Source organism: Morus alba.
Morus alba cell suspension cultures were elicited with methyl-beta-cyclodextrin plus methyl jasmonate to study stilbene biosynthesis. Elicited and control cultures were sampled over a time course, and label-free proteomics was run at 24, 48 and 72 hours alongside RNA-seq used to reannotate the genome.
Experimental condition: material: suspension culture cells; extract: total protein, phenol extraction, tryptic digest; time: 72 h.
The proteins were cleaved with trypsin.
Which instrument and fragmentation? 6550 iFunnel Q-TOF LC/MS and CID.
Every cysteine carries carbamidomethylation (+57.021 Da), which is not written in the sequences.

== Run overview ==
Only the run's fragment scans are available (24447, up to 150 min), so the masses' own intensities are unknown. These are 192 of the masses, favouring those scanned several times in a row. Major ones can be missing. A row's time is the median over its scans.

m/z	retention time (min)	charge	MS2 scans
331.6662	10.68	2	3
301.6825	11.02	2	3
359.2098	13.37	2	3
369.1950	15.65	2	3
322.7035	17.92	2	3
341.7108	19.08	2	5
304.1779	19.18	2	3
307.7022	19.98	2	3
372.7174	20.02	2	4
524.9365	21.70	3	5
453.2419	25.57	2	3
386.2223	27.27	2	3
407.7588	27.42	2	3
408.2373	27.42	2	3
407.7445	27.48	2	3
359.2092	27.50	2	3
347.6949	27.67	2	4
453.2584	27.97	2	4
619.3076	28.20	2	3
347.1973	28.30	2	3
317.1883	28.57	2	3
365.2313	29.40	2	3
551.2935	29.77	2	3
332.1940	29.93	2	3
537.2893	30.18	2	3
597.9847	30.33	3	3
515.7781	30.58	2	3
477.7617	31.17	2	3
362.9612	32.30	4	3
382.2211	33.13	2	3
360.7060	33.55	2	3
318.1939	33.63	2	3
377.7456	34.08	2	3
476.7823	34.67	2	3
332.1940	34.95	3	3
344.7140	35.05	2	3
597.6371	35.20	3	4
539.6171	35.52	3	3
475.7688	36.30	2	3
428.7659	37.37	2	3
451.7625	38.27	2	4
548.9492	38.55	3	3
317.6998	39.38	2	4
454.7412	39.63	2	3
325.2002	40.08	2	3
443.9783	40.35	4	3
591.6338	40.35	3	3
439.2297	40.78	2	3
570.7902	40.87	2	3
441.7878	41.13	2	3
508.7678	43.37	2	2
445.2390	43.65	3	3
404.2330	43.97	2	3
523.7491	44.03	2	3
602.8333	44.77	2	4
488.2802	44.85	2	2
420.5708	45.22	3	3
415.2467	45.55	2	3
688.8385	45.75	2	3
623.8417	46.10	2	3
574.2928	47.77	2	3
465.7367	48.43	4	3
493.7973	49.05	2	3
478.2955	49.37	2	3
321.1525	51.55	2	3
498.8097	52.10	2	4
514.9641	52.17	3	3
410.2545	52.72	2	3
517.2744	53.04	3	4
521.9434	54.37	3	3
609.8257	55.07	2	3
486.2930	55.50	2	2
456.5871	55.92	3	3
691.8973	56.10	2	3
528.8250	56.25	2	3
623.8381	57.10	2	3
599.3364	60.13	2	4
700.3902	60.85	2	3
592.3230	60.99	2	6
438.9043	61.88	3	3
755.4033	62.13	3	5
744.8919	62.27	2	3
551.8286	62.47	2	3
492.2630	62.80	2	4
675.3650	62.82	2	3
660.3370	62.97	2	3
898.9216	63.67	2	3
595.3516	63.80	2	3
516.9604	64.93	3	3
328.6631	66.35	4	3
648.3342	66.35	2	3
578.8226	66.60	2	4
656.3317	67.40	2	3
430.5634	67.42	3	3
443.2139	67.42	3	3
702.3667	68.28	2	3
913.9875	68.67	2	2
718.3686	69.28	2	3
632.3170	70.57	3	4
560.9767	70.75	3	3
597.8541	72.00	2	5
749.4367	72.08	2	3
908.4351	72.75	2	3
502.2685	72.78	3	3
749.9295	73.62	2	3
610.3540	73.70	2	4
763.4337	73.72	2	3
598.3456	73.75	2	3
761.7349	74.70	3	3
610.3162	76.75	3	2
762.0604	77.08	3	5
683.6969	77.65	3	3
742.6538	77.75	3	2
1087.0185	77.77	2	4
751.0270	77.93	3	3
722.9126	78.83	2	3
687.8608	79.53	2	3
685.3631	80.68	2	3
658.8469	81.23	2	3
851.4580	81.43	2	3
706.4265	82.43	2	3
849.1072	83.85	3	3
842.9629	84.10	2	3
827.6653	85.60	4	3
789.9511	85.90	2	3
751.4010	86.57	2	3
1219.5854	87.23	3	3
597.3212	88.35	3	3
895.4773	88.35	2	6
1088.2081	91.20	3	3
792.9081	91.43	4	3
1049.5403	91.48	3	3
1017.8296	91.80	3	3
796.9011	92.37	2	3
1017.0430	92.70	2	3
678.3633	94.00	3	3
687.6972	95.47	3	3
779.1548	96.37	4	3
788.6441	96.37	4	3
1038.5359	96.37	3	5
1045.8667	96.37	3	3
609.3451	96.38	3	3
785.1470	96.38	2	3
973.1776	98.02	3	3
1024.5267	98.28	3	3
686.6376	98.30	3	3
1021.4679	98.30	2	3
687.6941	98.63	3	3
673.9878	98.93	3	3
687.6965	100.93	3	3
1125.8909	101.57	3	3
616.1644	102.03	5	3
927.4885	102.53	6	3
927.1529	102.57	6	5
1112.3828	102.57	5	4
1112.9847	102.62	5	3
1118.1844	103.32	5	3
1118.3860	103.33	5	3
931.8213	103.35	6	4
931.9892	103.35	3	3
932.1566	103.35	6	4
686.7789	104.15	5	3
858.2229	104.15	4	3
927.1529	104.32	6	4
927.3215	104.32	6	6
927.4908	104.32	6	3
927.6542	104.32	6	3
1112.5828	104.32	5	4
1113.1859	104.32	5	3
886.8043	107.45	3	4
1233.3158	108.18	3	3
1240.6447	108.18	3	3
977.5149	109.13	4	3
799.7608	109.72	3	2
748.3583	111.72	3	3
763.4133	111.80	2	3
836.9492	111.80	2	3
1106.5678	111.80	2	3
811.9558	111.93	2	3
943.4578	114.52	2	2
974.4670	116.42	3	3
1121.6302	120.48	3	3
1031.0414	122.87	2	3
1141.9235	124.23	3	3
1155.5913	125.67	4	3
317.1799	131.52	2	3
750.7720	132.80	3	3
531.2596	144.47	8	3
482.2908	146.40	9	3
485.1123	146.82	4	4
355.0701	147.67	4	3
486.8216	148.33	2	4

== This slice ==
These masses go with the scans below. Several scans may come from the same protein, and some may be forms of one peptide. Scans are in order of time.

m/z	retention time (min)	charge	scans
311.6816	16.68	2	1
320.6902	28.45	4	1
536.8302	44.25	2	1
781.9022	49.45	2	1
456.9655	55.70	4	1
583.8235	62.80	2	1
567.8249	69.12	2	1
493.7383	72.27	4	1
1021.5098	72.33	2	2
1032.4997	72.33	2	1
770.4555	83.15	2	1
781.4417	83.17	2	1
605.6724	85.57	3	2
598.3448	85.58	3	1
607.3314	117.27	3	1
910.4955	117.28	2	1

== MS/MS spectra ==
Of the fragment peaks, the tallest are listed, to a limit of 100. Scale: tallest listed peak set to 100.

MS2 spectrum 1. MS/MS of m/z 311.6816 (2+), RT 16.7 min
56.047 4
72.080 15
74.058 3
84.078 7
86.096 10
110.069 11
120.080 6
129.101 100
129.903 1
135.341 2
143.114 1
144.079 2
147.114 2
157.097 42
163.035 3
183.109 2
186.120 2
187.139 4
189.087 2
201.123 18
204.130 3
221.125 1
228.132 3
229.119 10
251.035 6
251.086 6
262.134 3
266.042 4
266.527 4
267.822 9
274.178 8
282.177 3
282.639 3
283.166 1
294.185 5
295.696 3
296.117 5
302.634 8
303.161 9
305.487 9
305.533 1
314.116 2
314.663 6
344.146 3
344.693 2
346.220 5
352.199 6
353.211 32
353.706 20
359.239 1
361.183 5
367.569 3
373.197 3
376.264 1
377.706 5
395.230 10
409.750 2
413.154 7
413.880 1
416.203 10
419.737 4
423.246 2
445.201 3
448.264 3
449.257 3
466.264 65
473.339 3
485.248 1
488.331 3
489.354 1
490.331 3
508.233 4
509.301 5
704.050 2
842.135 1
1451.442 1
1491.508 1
Interpreted peaks: no ion series assigned
Assignment: no peptide assigned

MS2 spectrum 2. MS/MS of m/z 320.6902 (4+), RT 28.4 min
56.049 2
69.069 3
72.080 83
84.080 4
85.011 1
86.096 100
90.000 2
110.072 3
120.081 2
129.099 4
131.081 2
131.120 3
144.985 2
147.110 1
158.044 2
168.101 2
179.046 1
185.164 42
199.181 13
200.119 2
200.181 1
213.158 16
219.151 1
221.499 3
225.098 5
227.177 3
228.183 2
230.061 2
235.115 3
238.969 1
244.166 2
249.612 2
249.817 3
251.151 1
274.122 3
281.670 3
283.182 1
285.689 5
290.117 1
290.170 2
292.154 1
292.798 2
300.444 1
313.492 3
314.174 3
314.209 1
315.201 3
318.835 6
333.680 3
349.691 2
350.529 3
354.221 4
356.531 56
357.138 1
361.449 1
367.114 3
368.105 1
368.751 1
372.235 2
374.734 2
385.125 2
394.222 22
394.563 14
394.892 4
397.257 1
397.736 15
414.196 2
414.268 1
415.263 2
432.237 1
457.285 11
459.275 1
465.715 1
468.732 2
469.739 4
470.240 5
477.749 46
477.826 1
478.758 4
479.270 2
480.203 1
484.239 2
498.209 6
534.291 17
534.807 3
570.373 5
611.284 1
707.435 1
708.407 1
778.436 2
Interpreted peaks:
72.080	immonium V
84.080	immonium K-NH3
86.096	immonium L/I
110.072	immonium H
185.164	a2
199.181	int IL-CO
213.158	b2
225.098	int SH
227.177	int IL
244.166	y2
251.151	int HL
274.122	int LC
285.689	y5++
318.835	y8+++
354.221	y6++
356.531	y9+++
385.125	int CSH
394.222	y10+++
397.736	y7++
457.285	y4
477.749	y8++
498.209	int LCSH
534.291	y9++
570.373	y5
707.435	y6
Assignment: VILCSHLGRPK
Estimated probability: 0.99
From: Phosphoglycerate kinase (L484_003013, W9QWX1, Morus notabilis)

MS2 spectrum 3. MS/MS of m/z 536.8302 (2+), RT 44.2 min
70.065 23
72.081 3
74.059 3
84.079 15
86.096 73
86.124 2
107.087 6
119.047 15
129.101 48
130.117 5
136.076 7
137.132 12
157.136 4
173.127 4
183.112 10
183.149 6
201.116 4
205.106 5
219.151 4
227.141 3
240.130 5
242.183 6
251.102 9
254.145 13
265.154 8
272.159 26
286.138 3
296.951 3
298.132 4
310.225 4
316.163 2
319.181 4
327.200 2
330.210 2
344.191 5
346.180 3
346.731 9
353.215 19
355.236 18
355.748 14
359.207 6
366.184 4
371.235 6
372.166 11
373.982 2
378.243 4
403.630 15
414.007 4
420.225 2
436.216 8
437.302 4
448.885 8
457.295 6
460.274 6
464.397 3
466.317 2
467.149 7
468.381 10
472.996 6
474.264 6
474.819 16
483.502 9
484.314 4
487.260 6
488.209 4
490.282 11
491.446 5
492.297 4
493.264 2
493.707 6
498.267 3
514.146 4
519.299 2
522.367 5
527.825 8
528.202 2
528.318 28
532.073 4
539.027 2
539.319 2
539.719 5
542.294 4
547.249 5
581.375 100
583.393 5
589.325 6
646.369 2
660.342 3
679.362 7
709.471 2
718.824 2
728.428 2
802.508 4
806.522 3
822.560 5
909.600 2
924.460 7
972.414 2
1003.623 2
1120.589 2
Interpreted peaks:
70.065	immonium P
72.081	immonium V
84.079	immonium K-NH3
86.096	immonium L/I
136.076	immonium Y
251.102	b2
346.180	b3-H2O
346.731	y6-NH3++
355.236	y6++
371.235	y3
474.264	b4-H2O
527.825	precursor-H2O++
528.318	precursor-NH3++
581.375	y5
589.325	b5
709.471	y6
822.560	y7
909.600	y8
Assignment: YSLKPLVPR
Estimated probability: 0.98
From: Phosphoglycerate kinase (L484_003013, W9QWX1, Morus notabilis)

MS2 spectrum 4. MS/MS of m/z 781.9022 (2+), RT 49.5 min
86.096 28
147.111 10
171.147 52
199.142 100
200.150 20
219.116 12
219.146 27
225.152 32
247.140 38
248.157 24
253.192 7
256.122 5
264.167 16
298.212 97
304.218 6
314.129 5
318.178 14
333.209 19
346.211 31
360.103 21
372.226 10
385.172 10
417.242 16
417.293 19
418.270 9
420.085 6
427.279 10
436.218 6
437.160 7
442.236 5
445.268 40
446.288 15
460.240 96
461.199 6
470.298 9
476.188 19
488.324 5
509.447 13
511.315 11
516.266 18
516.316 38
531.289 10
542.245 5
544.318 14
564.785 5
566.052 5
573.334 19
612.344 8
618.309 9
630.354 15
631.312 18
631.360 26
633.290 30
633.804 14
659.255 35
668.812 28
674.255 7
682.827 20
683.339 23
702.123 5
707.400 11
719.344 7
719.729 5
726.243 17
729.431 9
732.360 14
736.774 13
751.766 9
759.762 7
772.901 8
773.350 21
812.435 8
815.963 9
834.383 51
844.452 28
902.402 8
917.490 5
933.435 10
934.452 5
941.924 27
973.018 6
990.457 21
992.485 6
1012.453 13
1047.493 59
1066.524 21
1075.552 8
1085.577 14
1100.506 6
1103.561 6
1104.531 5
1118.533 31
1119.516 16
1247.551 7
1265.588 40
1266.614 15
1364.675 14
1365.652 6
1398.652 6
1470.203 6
Interpreted peaks:
147.111	y1
171.147	a2
199.142	b2
219.146	int VF-CO
247.140	int VF
248.157	y2
298.212	b3
314.129	int PDT
318.178	int VFA
346.211	int VVF
417.242	int VVFA
427.279	b4-H2O
442.236	y4-H2O
460.240	y4
516.316	b5
573.334	b6
612.344	b7-H2O
618.309	y6
630.354	b7
633.290	y13++
682.827	y14++
719.344	y7
729.431	b8
732.360	y15++
772.901	precursor-H2O++
834.383	y8
844.452	b9
933.435	y9
990.457	y10
1047.493	y11
1085.577	b12-H2O
1100.506	y12-H2O
1103.561	b12
1118.533	y12
1265.588	y13
1364.675	y14
1398.652	b15-H2O
Assignment: VVVFAGGVDTSAPDTK
Estimated probability: 0.90
From: CCT-theta (L484_025149, W9RAQ1, Morus notabilis)

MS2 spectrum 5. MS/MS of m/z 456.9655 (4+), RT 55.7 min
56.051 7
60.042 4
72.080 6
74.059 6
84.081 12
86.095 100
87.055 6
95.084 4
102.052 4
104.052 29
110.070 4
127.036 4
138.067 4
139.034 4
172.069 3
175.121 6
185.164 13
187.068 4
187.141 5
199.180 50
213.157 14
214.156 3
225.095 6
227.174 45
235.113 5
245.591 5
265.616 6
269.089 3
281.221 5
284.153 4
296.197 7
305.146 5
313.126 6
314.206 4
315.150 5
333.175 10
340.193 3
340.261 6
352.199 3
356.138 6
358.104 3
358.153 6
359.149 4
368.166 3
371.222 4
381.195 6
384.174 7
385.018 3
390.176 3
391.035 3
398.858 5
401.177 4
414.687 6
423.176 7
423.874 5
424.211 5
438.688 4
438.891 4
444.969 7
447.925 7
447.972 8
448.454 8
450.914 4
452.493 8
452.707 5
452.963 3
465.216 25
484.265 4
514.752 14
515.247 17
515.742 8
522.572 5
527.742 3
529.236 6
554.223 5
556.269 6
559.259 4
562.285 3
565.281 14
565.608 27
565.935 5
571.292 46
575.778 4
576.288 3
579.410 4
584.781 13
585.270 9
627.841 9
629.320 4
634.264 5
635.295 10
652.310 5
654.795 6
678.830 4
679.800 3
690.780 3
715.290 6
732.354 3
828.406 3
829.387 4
Interpreted peaks: no ion series assigned
Assignment: no confident match

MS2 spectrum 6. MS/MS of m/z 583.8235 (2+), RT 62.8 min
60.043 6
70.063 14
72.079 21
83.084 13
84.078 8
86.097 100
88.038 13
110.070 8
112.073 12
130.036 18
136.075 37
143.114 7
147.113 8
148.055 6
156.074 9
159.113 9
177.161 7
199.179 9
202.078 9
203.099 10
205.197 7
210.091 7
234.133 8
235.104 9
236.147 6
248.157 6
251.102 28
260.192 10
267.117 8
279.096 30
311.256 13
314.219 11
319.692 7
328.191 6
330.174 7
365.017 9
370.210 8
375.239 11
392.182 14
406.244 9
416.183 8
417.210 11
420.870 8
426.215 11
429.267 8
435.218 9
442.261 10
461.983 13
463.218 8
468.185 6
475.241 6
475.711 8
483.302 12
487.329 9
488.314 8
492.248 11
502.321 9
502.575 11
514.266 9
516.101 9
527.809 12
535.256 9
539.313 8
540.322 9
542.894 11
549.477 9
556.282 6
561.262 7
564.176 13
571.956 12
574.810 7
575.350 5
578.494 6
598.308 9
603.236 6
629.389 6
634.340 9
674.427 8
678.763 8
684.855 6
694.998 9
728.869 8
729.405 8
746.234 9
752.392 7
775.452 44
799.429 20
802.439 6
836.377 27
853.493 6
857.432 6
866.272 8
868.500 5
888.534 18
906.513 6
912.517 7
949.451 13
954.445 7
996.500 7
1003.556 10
Interpreted peaks:
86.097	immonium L/I
88.038	immonium D
136.075	immonium Y
147.113	y1
251.102	a2
279.096	b2
392.182	b3
429.267	int TTLL
463.218	b4
502.321	y4
574.810	precursor-H2O++
775.452	y7
888.534	y8
1003.556	y9
Assignment: YDLATTLLEK
Estimated probability: 0.95
From: Phosphoglycerate kinase (L484_003013, W9QWX1, Morus notabilis)

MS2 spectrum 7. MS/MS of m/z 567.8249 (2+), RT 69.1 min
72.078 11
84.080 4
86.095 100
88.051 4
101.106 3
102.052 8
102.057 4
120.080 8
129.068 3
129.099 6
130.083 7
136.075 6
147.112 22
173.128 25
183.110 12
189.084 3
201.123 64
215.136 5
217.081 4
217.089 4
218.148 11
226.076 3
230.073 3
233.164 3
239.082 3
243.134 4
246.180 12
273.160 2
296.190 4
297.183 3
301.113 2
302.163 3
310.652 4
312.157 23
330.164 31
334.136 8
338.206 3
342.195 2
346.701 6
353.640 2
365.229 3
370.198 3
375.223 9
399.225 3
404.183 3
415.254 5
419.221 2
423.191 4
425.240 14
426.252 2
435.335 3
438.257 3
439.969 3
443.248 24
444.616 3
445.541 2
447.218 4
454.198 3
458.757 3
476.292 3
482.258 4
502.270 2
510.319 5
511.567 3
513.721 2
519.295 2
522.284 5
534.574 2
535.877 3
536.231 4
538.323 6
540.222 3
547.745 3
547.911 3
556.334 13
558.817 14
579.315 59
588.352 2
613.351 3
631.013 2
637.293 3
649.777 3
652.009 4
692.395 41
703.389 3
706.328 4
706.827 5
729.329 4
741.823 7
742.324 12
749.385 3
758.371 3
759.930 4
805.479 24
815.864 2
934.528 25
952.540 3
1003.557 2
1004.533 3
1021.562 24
Interpreted peaks:
72.078	immonium V
84.080	immonium K-NH3
86.095	immonium L/I
101.106	immonium K
120.080	immonium F
147.112	y1
173.128	a2
183.110	b2-H2O
189.084	int SE-CO
201.123	b2
217.081	int SE
243.134	int EL
246.180	y2
312.157	b3-H2O
330.164	b3
334.136	int GFE
346.701	y6++
375.223	y3
415.254	a4
425.240	b4-H2O
443.248	b4
458.757	y8-H2O++
502.270	y9-H2O++
522.284	y4
538.323	b5-H2O
556.334	b5
558.817	precursor-H2O++
579.315	y5
613.351	b6
692.395	y6
805.479	y7
934.528	y8
1003.557	y9-H2O
1004.533	y9-NH3
1021.562	y9
Assignment: LSELLGFEVK
Estimated probability: 0.99
From: Phosphoglycerate kinase (L484_003013, W9QWX1, Morus notabilis)

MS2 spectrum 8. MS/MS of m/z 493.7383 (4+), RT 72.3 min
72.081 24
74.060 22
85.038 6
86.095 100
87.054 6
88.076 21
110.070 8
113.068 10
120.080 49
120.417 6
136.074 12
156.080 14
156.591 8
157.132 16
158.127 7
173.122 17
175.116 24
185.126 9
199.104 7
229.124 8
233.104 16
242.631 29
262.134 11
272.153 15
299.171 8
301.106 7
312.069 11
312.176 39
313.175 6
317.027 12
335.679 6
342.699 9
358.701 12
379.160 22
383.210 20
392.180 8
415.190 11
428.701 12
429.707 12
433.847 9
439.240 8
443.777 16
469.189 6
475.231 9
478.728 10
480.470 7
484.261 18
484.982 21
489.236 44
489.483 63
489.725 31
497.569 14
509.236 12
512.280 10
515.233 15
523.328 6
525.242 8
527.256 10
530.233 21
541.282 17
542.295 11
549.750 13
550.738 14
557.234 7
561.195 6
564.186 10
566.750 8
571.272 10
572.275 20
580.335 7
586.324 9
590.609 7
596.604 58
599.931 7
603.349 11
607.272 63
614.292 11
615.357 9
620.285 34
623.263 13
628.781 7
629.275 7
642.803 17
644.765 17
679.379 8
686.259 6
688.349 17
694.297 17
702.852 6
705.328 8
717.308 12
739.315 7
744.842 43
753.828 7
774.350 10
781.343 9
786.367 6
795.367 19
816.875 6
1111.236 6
Interpreted peaks:
72.081	immonium V
74.060	immonium T
86.095	immonium L/I
87.054	immonium N
110.070	immonium H
120.080	immonium F
136.074	immonium Y
156.591	y2++
157.132	a2
175.116	y1
185.126	b2
242.631	y4++
262.134	y5-H2O++
272.153	b3
312.176	y2
335.679	y6-H2O++
383.210	y3
392.180	int EVY
484.261	y4
489.236	precursor-H2O++++
489.483	precursor-NH3++++
541.282	y5
596.604	y16+++
620.285	y17+++
644.765	y11++
688.349	y6
694.297	y12++
Assignment: LASLAEVYVNDAFGTAHR with a calcium ion in place of two protons (+37.947 Da) (unlocalised)
Estimated probability: 0.90
From: Phosphoglycerate kinase (L484_003013, W9QWX1, Morus notabilis)

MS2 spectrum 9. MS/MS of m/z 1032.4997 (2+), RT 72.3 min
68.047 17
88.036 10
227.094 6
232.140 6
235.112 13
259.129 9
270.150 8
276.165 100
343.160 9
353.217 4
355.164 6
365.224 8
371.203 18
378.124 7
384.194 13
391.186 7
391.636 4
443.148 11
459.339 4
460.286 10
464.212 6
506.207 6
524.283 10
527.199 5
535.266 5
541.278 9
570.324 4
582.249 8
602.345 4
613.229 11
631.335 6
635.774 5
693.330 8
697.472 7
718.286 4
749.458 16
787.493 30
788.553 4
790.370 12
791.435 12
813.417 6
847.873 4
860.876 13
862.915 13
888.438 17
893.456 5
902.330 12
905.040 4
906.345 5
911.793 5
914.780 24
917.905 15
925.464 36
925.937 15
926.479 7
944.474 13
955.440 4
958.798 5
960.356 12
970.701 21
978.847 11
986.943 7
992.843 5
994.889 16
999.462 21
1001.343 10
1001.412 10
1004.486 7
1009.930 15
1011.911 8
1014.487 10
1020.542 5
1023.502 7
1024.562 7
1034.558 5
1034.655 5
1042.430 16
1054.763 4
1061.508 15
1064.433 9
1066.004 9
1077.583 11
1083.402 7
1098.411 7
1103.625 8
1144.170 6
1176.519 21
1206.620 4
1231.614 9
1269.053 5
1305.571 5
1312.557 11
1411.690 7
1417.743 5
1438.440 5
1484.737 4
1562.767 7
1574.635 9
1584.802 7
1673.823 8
Interpreted peaks: no ion series assigned
Assignment: unidentified

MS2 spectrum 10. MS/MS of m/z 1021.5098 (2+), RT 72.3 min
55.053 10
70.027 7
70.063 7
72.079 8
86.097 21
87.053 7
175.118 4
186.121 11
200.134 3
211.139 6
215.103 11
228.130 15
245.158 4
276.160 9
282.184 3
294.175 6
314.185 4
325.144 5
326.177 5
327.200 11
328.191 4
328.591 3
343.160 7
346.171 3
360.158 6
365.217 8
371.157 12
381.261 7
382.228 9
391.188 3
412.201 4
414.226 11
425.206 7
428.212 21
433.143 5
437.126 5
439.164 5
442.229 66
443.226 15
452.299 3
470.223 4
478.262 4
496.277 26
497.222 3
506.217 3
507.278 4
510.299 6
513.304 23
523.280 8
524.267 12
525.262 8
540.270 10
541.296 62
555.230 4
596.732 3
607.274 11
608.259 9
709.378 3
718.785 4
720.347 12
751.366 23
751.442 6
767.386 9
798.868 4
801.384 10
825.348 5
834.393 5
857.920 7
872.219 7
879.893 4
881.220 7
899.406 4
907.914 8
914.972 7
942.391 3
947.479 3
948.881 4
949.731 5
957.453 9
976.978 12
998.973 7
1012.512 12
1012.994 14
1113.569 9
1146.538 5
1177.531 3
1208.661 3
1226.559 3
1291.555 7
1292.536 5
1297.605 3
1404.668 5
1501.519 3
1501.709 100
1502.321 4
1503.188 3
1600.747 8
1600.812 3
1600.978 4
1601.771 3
Interpreted peaks:
70.063	immonium P
72.079	immonium V
86.097	immonium L/I
175.118	y1
215.103	b2
327.200	int LNV
328.191	b3
343.160	int DLN
391.188	y3
425.206	b4-NH3
442.229	b4
506.217	y4
513.304	a5
523.280	b5-H2O
524.267	b5-NH3
541.296	b5
607.274	y5
720.347	y6
751.366	y13++
751.442	b7
834.393	y7
857.920	y15++
947.479	y8
1012.512	precursor-H2O++
1012.994	precursor-NH3++
1291.555	y11
1404.668	y12
1501.709	y13
1600.812	y14
Assignment: VDLNVPLDDNLNITDDTR
Estimated probability: 0.99
From: Phosphoglycerate kinase (L484_003013, W9QWX1, Morus notabilis)

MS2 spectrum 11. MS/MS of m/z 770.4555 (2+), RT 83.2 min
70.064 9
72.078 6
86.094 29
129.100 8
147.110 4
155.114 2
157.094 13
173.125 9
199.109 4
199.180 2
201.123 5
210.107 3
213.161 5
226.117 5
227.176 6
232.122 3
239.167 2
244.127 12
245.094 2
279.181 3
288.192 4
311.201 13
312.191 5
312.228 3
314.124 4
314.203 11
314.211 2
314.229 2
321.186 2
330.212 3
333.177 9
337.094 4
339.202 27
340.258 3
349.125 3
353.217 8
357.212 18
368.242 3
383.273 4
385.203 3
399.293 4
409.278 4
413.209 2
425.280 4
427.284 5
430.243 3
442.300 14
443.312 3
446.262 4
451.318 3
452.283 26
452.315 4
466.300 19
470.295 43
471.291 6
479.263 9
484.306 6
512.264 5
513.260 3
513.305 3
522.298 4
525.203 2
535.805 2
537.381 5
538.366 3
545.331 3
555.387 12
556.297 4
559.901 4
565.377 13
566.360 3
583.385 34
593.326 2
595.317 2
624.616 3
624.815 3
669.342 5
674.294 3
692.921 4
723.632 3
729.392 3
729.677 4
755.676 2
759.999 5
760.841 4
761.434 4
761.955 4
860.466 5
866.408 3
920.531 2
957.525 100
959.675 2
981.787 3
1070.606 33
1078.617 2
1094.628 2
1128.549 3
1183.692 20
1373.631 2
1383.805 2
Interpreted peaks:
70.064	immonium P
72.078	immonium V
86.094	immonium L/I
129.100	a2
199.109	int PT
199.180	int IL-CO
201.123	int SI
213.161	int VI
226.117	b3-H2O
227.176	int IL
244.127	b3
312.191	int LPT
312.228	int VVI
333.177	y3
339.202	b4-H2O
340.258	int ILL
357.212	b4
442.300	a5
446.262	y4
452.283	b5-H2O
470.295	b5
479.263	y9++
535.805	y10++
545.331	y5
555.387	a6
565.377	b6-H2O
583.385	b6
761.434	precursor-H2O++
761.955	precursor-NH3++
860.466	y8
957.525	y9
1070.606	y10
1094.628	b11
1183.692	y11
1383.805	y13
Assignment: GVSILLPTDVVIADK
Estimated probability: 0.99
From: Phosphoglycerate kinase (L484_003013, W9QWX1, Morus notabilis)

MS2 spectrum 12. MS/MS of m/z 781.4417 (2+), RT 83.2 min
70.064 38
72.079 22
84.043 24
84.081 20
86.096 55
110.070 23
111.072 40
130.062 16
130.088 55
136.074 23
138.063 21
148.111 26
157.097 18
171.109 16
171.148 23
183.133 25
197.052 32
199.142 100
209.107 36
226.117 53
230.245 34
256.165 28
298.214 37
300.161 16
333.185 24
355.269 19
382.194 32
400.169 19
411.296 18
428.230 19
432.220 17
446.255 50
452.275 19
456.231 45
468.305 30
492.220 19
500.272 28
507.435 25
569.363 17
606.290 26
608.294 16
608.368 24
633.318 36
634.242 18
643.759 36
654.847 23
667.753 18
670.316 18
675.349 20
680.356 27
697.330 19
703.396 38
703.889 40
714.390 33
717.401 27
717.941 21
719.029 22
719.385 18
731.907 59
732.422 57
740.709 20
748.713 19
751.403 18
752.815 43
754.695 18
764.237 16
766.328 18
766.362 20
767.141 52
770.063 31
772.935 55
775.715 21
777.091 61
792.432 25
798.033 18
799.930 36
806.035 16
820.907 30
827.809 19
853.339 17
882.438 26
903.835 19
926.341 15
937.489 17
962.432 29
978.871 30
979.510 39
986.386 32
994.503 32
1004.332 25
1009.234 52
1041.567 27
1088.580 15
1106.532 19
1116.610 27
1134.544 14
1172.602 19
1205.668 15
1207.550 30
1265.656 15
Interpreted peaks: no ion series assigned
Assignment: unidentified

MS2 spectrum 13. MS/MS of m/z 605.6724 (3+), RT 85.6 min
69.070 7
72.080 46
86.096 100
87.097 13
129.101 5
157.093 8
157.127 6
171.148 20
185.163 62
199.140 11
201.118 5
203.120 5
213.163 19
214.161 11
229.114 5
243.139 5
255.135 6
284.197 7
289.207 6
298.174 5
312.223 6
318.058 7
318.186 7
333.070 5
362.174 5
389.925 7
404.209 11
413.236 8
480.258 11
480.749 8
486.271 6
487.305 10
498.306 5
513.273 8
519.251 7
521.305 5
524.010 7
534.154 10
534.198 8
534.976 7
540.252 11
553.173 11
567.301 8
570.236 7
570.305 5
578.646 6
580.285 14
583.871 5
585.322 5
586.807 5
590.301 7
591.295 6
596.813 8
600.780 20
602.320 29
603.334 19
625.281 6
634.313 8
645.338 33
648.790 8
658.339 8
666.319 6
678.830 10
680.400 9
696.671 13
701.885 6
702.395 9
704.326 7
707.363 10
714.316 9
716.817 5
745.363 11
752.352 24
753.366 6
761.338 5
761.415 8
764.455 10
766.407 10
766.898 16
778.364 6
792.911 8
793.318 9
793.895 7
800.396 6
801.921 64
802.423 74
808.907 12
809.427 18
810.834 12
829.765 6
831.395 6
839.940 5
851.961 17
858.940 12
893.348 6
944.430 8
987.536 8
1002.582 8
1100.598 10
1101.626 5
Interpreted peaks:
72.080	immonium V
86.096	immonium L/I
185.163	a2
213.163	b2
284.197	b3
413.236	b4
521.305	y10++
596.813	y11++
602.320	y5
645.338	y12++
701.885	y13++
766.407	y14++
792.911	y15-H2O++
801.921	y15++
802.423	y15++ isotope
1100.598	b11
Assignment: LVAELPEGGVLLLENAR plus a sodium ion in place of a proton (+21.982 Da), site not determined
Estimated probability: 0.90
From: Phosphoglycerate kinase (L484_003013, W9QWX1, Morus notabilis)

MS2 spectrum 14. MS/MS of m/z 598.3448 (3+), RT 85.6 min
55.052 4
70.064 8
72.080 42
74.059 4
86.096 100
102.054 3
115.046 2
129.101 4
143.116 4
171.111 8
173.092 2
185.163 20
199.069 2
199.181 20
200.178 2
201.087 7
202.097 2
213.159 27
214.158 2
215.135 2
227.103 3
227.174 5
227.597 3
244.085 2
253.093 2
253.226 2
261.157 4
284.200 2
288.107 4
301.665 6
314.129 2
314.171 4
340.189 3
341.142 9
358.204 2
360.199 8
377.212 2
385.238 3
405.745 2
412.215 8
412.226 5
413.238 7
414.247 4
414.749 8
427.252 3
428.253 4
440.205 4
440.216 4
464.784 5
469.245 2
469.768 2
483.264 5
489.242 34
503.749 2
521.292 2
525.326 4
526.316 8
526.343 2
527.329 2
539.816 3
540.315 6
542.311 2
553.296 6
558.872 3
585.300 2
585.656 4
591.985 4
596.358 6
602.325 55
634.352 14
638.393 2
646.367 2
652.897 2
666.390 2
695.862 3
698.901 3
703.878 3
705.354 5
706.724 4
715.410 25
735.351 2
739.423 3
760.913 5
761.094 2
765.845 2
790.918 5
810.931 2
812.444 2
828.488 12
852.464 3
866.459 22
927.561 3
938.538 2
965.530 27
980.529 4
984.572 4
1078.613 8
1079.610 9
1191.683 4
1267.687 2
Relative to scan 13, the neutral mass is about 21.98 Da lighter. Recurring here: scan 13's b2, b3, b4 and y5. Shifted by that mass, divided by the ion's charge: that scan's b11 to 1078.613, y12++ to 634.352.
Interpreted peaks:
70.064	immonium P
72.080	immonium V
86.096	immonium L/I
102.054	immonium E
143.116	int VA-CO
171.111	int VA
173.092	int AE-CO
185.163	a2
199.181	int LL-CO
201.087	int AE
213.159	b2
227.103	int PE
227.174	int LL
284.200	b3
301.665	y5++
314.171	int AEL
341.142	int PEGG
358.204	y6++
360.199	y3
405.745	y7-H2O++
413.238	b4
414.749	y7++
440.216	int PEGGV
489.242	y4
526.316	b5
553.296	int PEGGVL
585.300	y5-NH3
602.325	y5
634.352	y12++
715.410	y6
828.488	y7
866.459	b9
927.561	y8
965.530	b10
984.572	y9
1078.613	b11
1079.610	b11 isotope
1191.683	b12
1267.687	y12
Assignment: LVAELPEGGVLLLENAR
Estimated probability: 0.99
From: Phosphoglycerate kinase (L484_003013, W9QWX1, Morus notabilis)

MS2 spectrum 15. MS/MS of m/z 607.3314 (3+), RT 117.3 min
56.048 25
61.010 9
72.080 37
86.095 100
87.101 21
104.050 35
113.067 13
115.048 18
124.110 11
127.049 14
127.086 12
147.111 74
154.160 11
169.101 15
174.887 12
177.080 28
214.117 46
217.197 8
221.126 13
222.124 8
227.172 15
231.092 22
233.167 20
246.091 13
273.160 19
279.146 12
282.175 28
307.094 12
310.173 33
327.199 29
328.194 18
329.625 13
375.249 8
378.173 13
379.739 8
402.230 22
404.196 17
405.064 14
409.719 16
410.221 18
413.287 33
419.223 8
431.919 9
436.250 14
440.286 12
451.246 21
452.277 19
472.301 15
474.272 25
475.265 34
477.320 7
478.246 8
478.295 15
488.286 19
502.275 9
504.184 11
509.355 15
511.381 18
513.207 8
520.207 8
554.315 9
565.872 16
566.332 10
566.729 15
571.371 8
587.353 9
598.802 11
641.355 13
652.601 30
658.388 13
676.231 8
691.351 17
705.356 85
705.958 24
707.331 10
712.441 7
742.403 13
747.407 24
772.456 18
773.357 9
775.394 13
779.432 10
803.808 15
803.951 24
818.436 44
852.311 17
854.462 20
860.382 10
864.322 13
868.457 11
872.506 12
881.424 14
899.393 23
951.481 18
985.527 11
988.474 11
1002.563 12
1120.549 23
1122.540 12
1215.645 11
Interpreted peaks:
72.080	immonium V
86.095	immonium L/I
104.050	immonium M
147.111	y1
214.117	b2
246.091	int GGM
310.173	y2
327.199	b3
409.719	y6++
440.286	b4
488.286	int NLLF
587.353	b5
705.356	y5
747.407	y13++
803.951	y14++
818.436	y6
854.462	b9-NH3
985.527	b10-NH3
988.474	y8-H2O
1002.563	b10
1120.549	y10
1215.645	y11-H2O
Assignment: VNLLFLGGGMIFTFYK
Estimated probability: 0.99
From: Phosphoglycerate kinase (L484_003013, W9QWX1, Morus notabilis)

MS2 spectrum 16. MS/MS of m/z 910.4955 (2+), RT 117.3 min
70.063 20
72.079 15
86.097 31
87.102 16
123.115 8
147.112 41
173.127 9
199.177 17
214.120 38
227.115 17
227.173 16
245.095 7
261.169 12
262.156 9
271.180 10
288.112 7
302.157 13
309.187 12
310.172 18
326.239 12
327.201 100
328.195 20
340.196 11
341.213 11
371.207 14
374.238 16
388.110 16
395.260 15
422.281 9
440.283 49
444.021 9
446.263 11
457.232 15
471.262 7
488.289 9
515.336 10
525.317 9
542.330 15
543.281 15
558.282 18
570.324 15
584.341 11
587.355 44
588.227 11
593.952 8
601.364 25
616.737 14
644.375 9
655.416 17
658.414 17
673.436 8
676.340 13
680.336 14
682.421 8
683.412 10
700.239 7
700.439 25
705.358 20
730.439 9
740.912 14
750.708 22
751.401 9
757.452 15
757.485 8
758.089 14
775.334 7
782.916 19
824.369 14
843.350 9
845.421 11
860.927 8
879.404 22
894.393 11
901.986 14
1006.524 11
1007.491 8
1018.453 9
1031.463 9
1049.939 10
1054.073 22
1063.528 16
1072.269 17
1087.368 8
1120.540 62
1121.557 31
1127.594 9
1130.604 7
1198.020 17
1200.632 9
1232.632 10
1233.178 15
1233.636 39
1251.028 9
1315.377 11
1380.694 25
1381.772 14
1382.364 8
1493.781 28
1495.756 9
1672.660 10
The same neutral mass as scan 15, in a different charge state and at about the same time. The peaks in common include scan 15's b2, b3, b4, b5, y1, y2, y5 and y10.
Interpreted peaks:
72.079	immonium V
86.097	immonium L/I
147.112	y1
214.120	b2
227.173	int LL
309.187	b3-H2O
310.172	y2
327.201	b3
422.281	b4-H2O
440.283	b4
488.289	int NLLF
558.282	y4
570.324	b5-NH3
587.355	b5
682.421	b6-H2O
683.412	b6-NH3
700.439	b6
705.358	y5
757.452	b7
901.986	precursor-NH3++
1006.524	y8
1063.528	y9
1120.540	y10
1233.636	y11
1380.694	y12
1493.781	y13
Assignment: VNLLFLGGGMIFTFYK
Estimated probability: 0.99
From: Phosphoglycerate kinase (L484_003013, W9QWX1, Morus notabilis)

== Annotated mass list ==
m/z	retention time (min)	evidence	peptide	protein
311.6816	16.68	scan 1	not assigned	-
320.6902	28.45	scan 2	VILCSHLGRPK	Phosphoglycerate kinase (W9QWX1)
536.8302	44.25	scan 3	YSLKPLVPR	Phosphoglycerate kinase (W9QWX1)
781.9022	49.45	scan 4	VVVFAGGVDTSAPDTK	CCT-theta (W9RAQ1)
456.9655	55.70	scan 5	not assigned	-
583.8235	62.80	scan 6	YDLATTLLEK	Phosphoglycerate kinase (W9QWX1)
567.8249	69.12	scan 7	LSELLGFEVK	Phosphoglycerate kinase (W9QWX1)
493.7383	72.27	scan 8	LASLAEVYVNDAFGTAHR plus a calcium ion in place of two protons (+37.947 Da), site not determined	Phosphoglycerate kinase (W9QWX1)
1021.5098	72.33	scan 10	VDLNVPLDDNLNITDDTR	Phosphoglycerate kinase (W9QWX1)
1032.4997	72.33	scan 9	not assigned	-
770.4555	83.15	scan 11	GVSILLPTDVVIADK	Phosphoglycerate kinase (W9QWX1)
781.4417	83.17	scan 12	not assigned	-
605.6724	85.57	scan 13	LVAELPEGGVLLLENAR and a sodium ion in place of a proton (+21.982 Da), position not fixed by the fragments	Phosphoglycerate kinase (W9QWX1)
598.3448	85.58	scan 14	LVAELPEGGVLLLENAR	Phosphoglycerate kinase (W9QWX1)
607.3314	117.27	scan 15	VNLLFLGGGMIFTFYK	Phosphoglycerate kinase (W9QWX1)
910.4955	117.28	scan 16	VNLLFLGGGMIFTFYK	Phosphoglycerate kinase (W9QWX1)

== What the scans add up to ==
- Scans 2, 3, 6, 7, 8, 10, 11, 13, 14, 15 and 16: 9 peptides of Phosphoglycerate kinase (L484_003013, W9QWX1, Morus notabilis). These scans cover residues 24-41, 59-69, 75-93, 106-122, 138-155, 217-232, 248-257 and 262-276 of its 401 residues.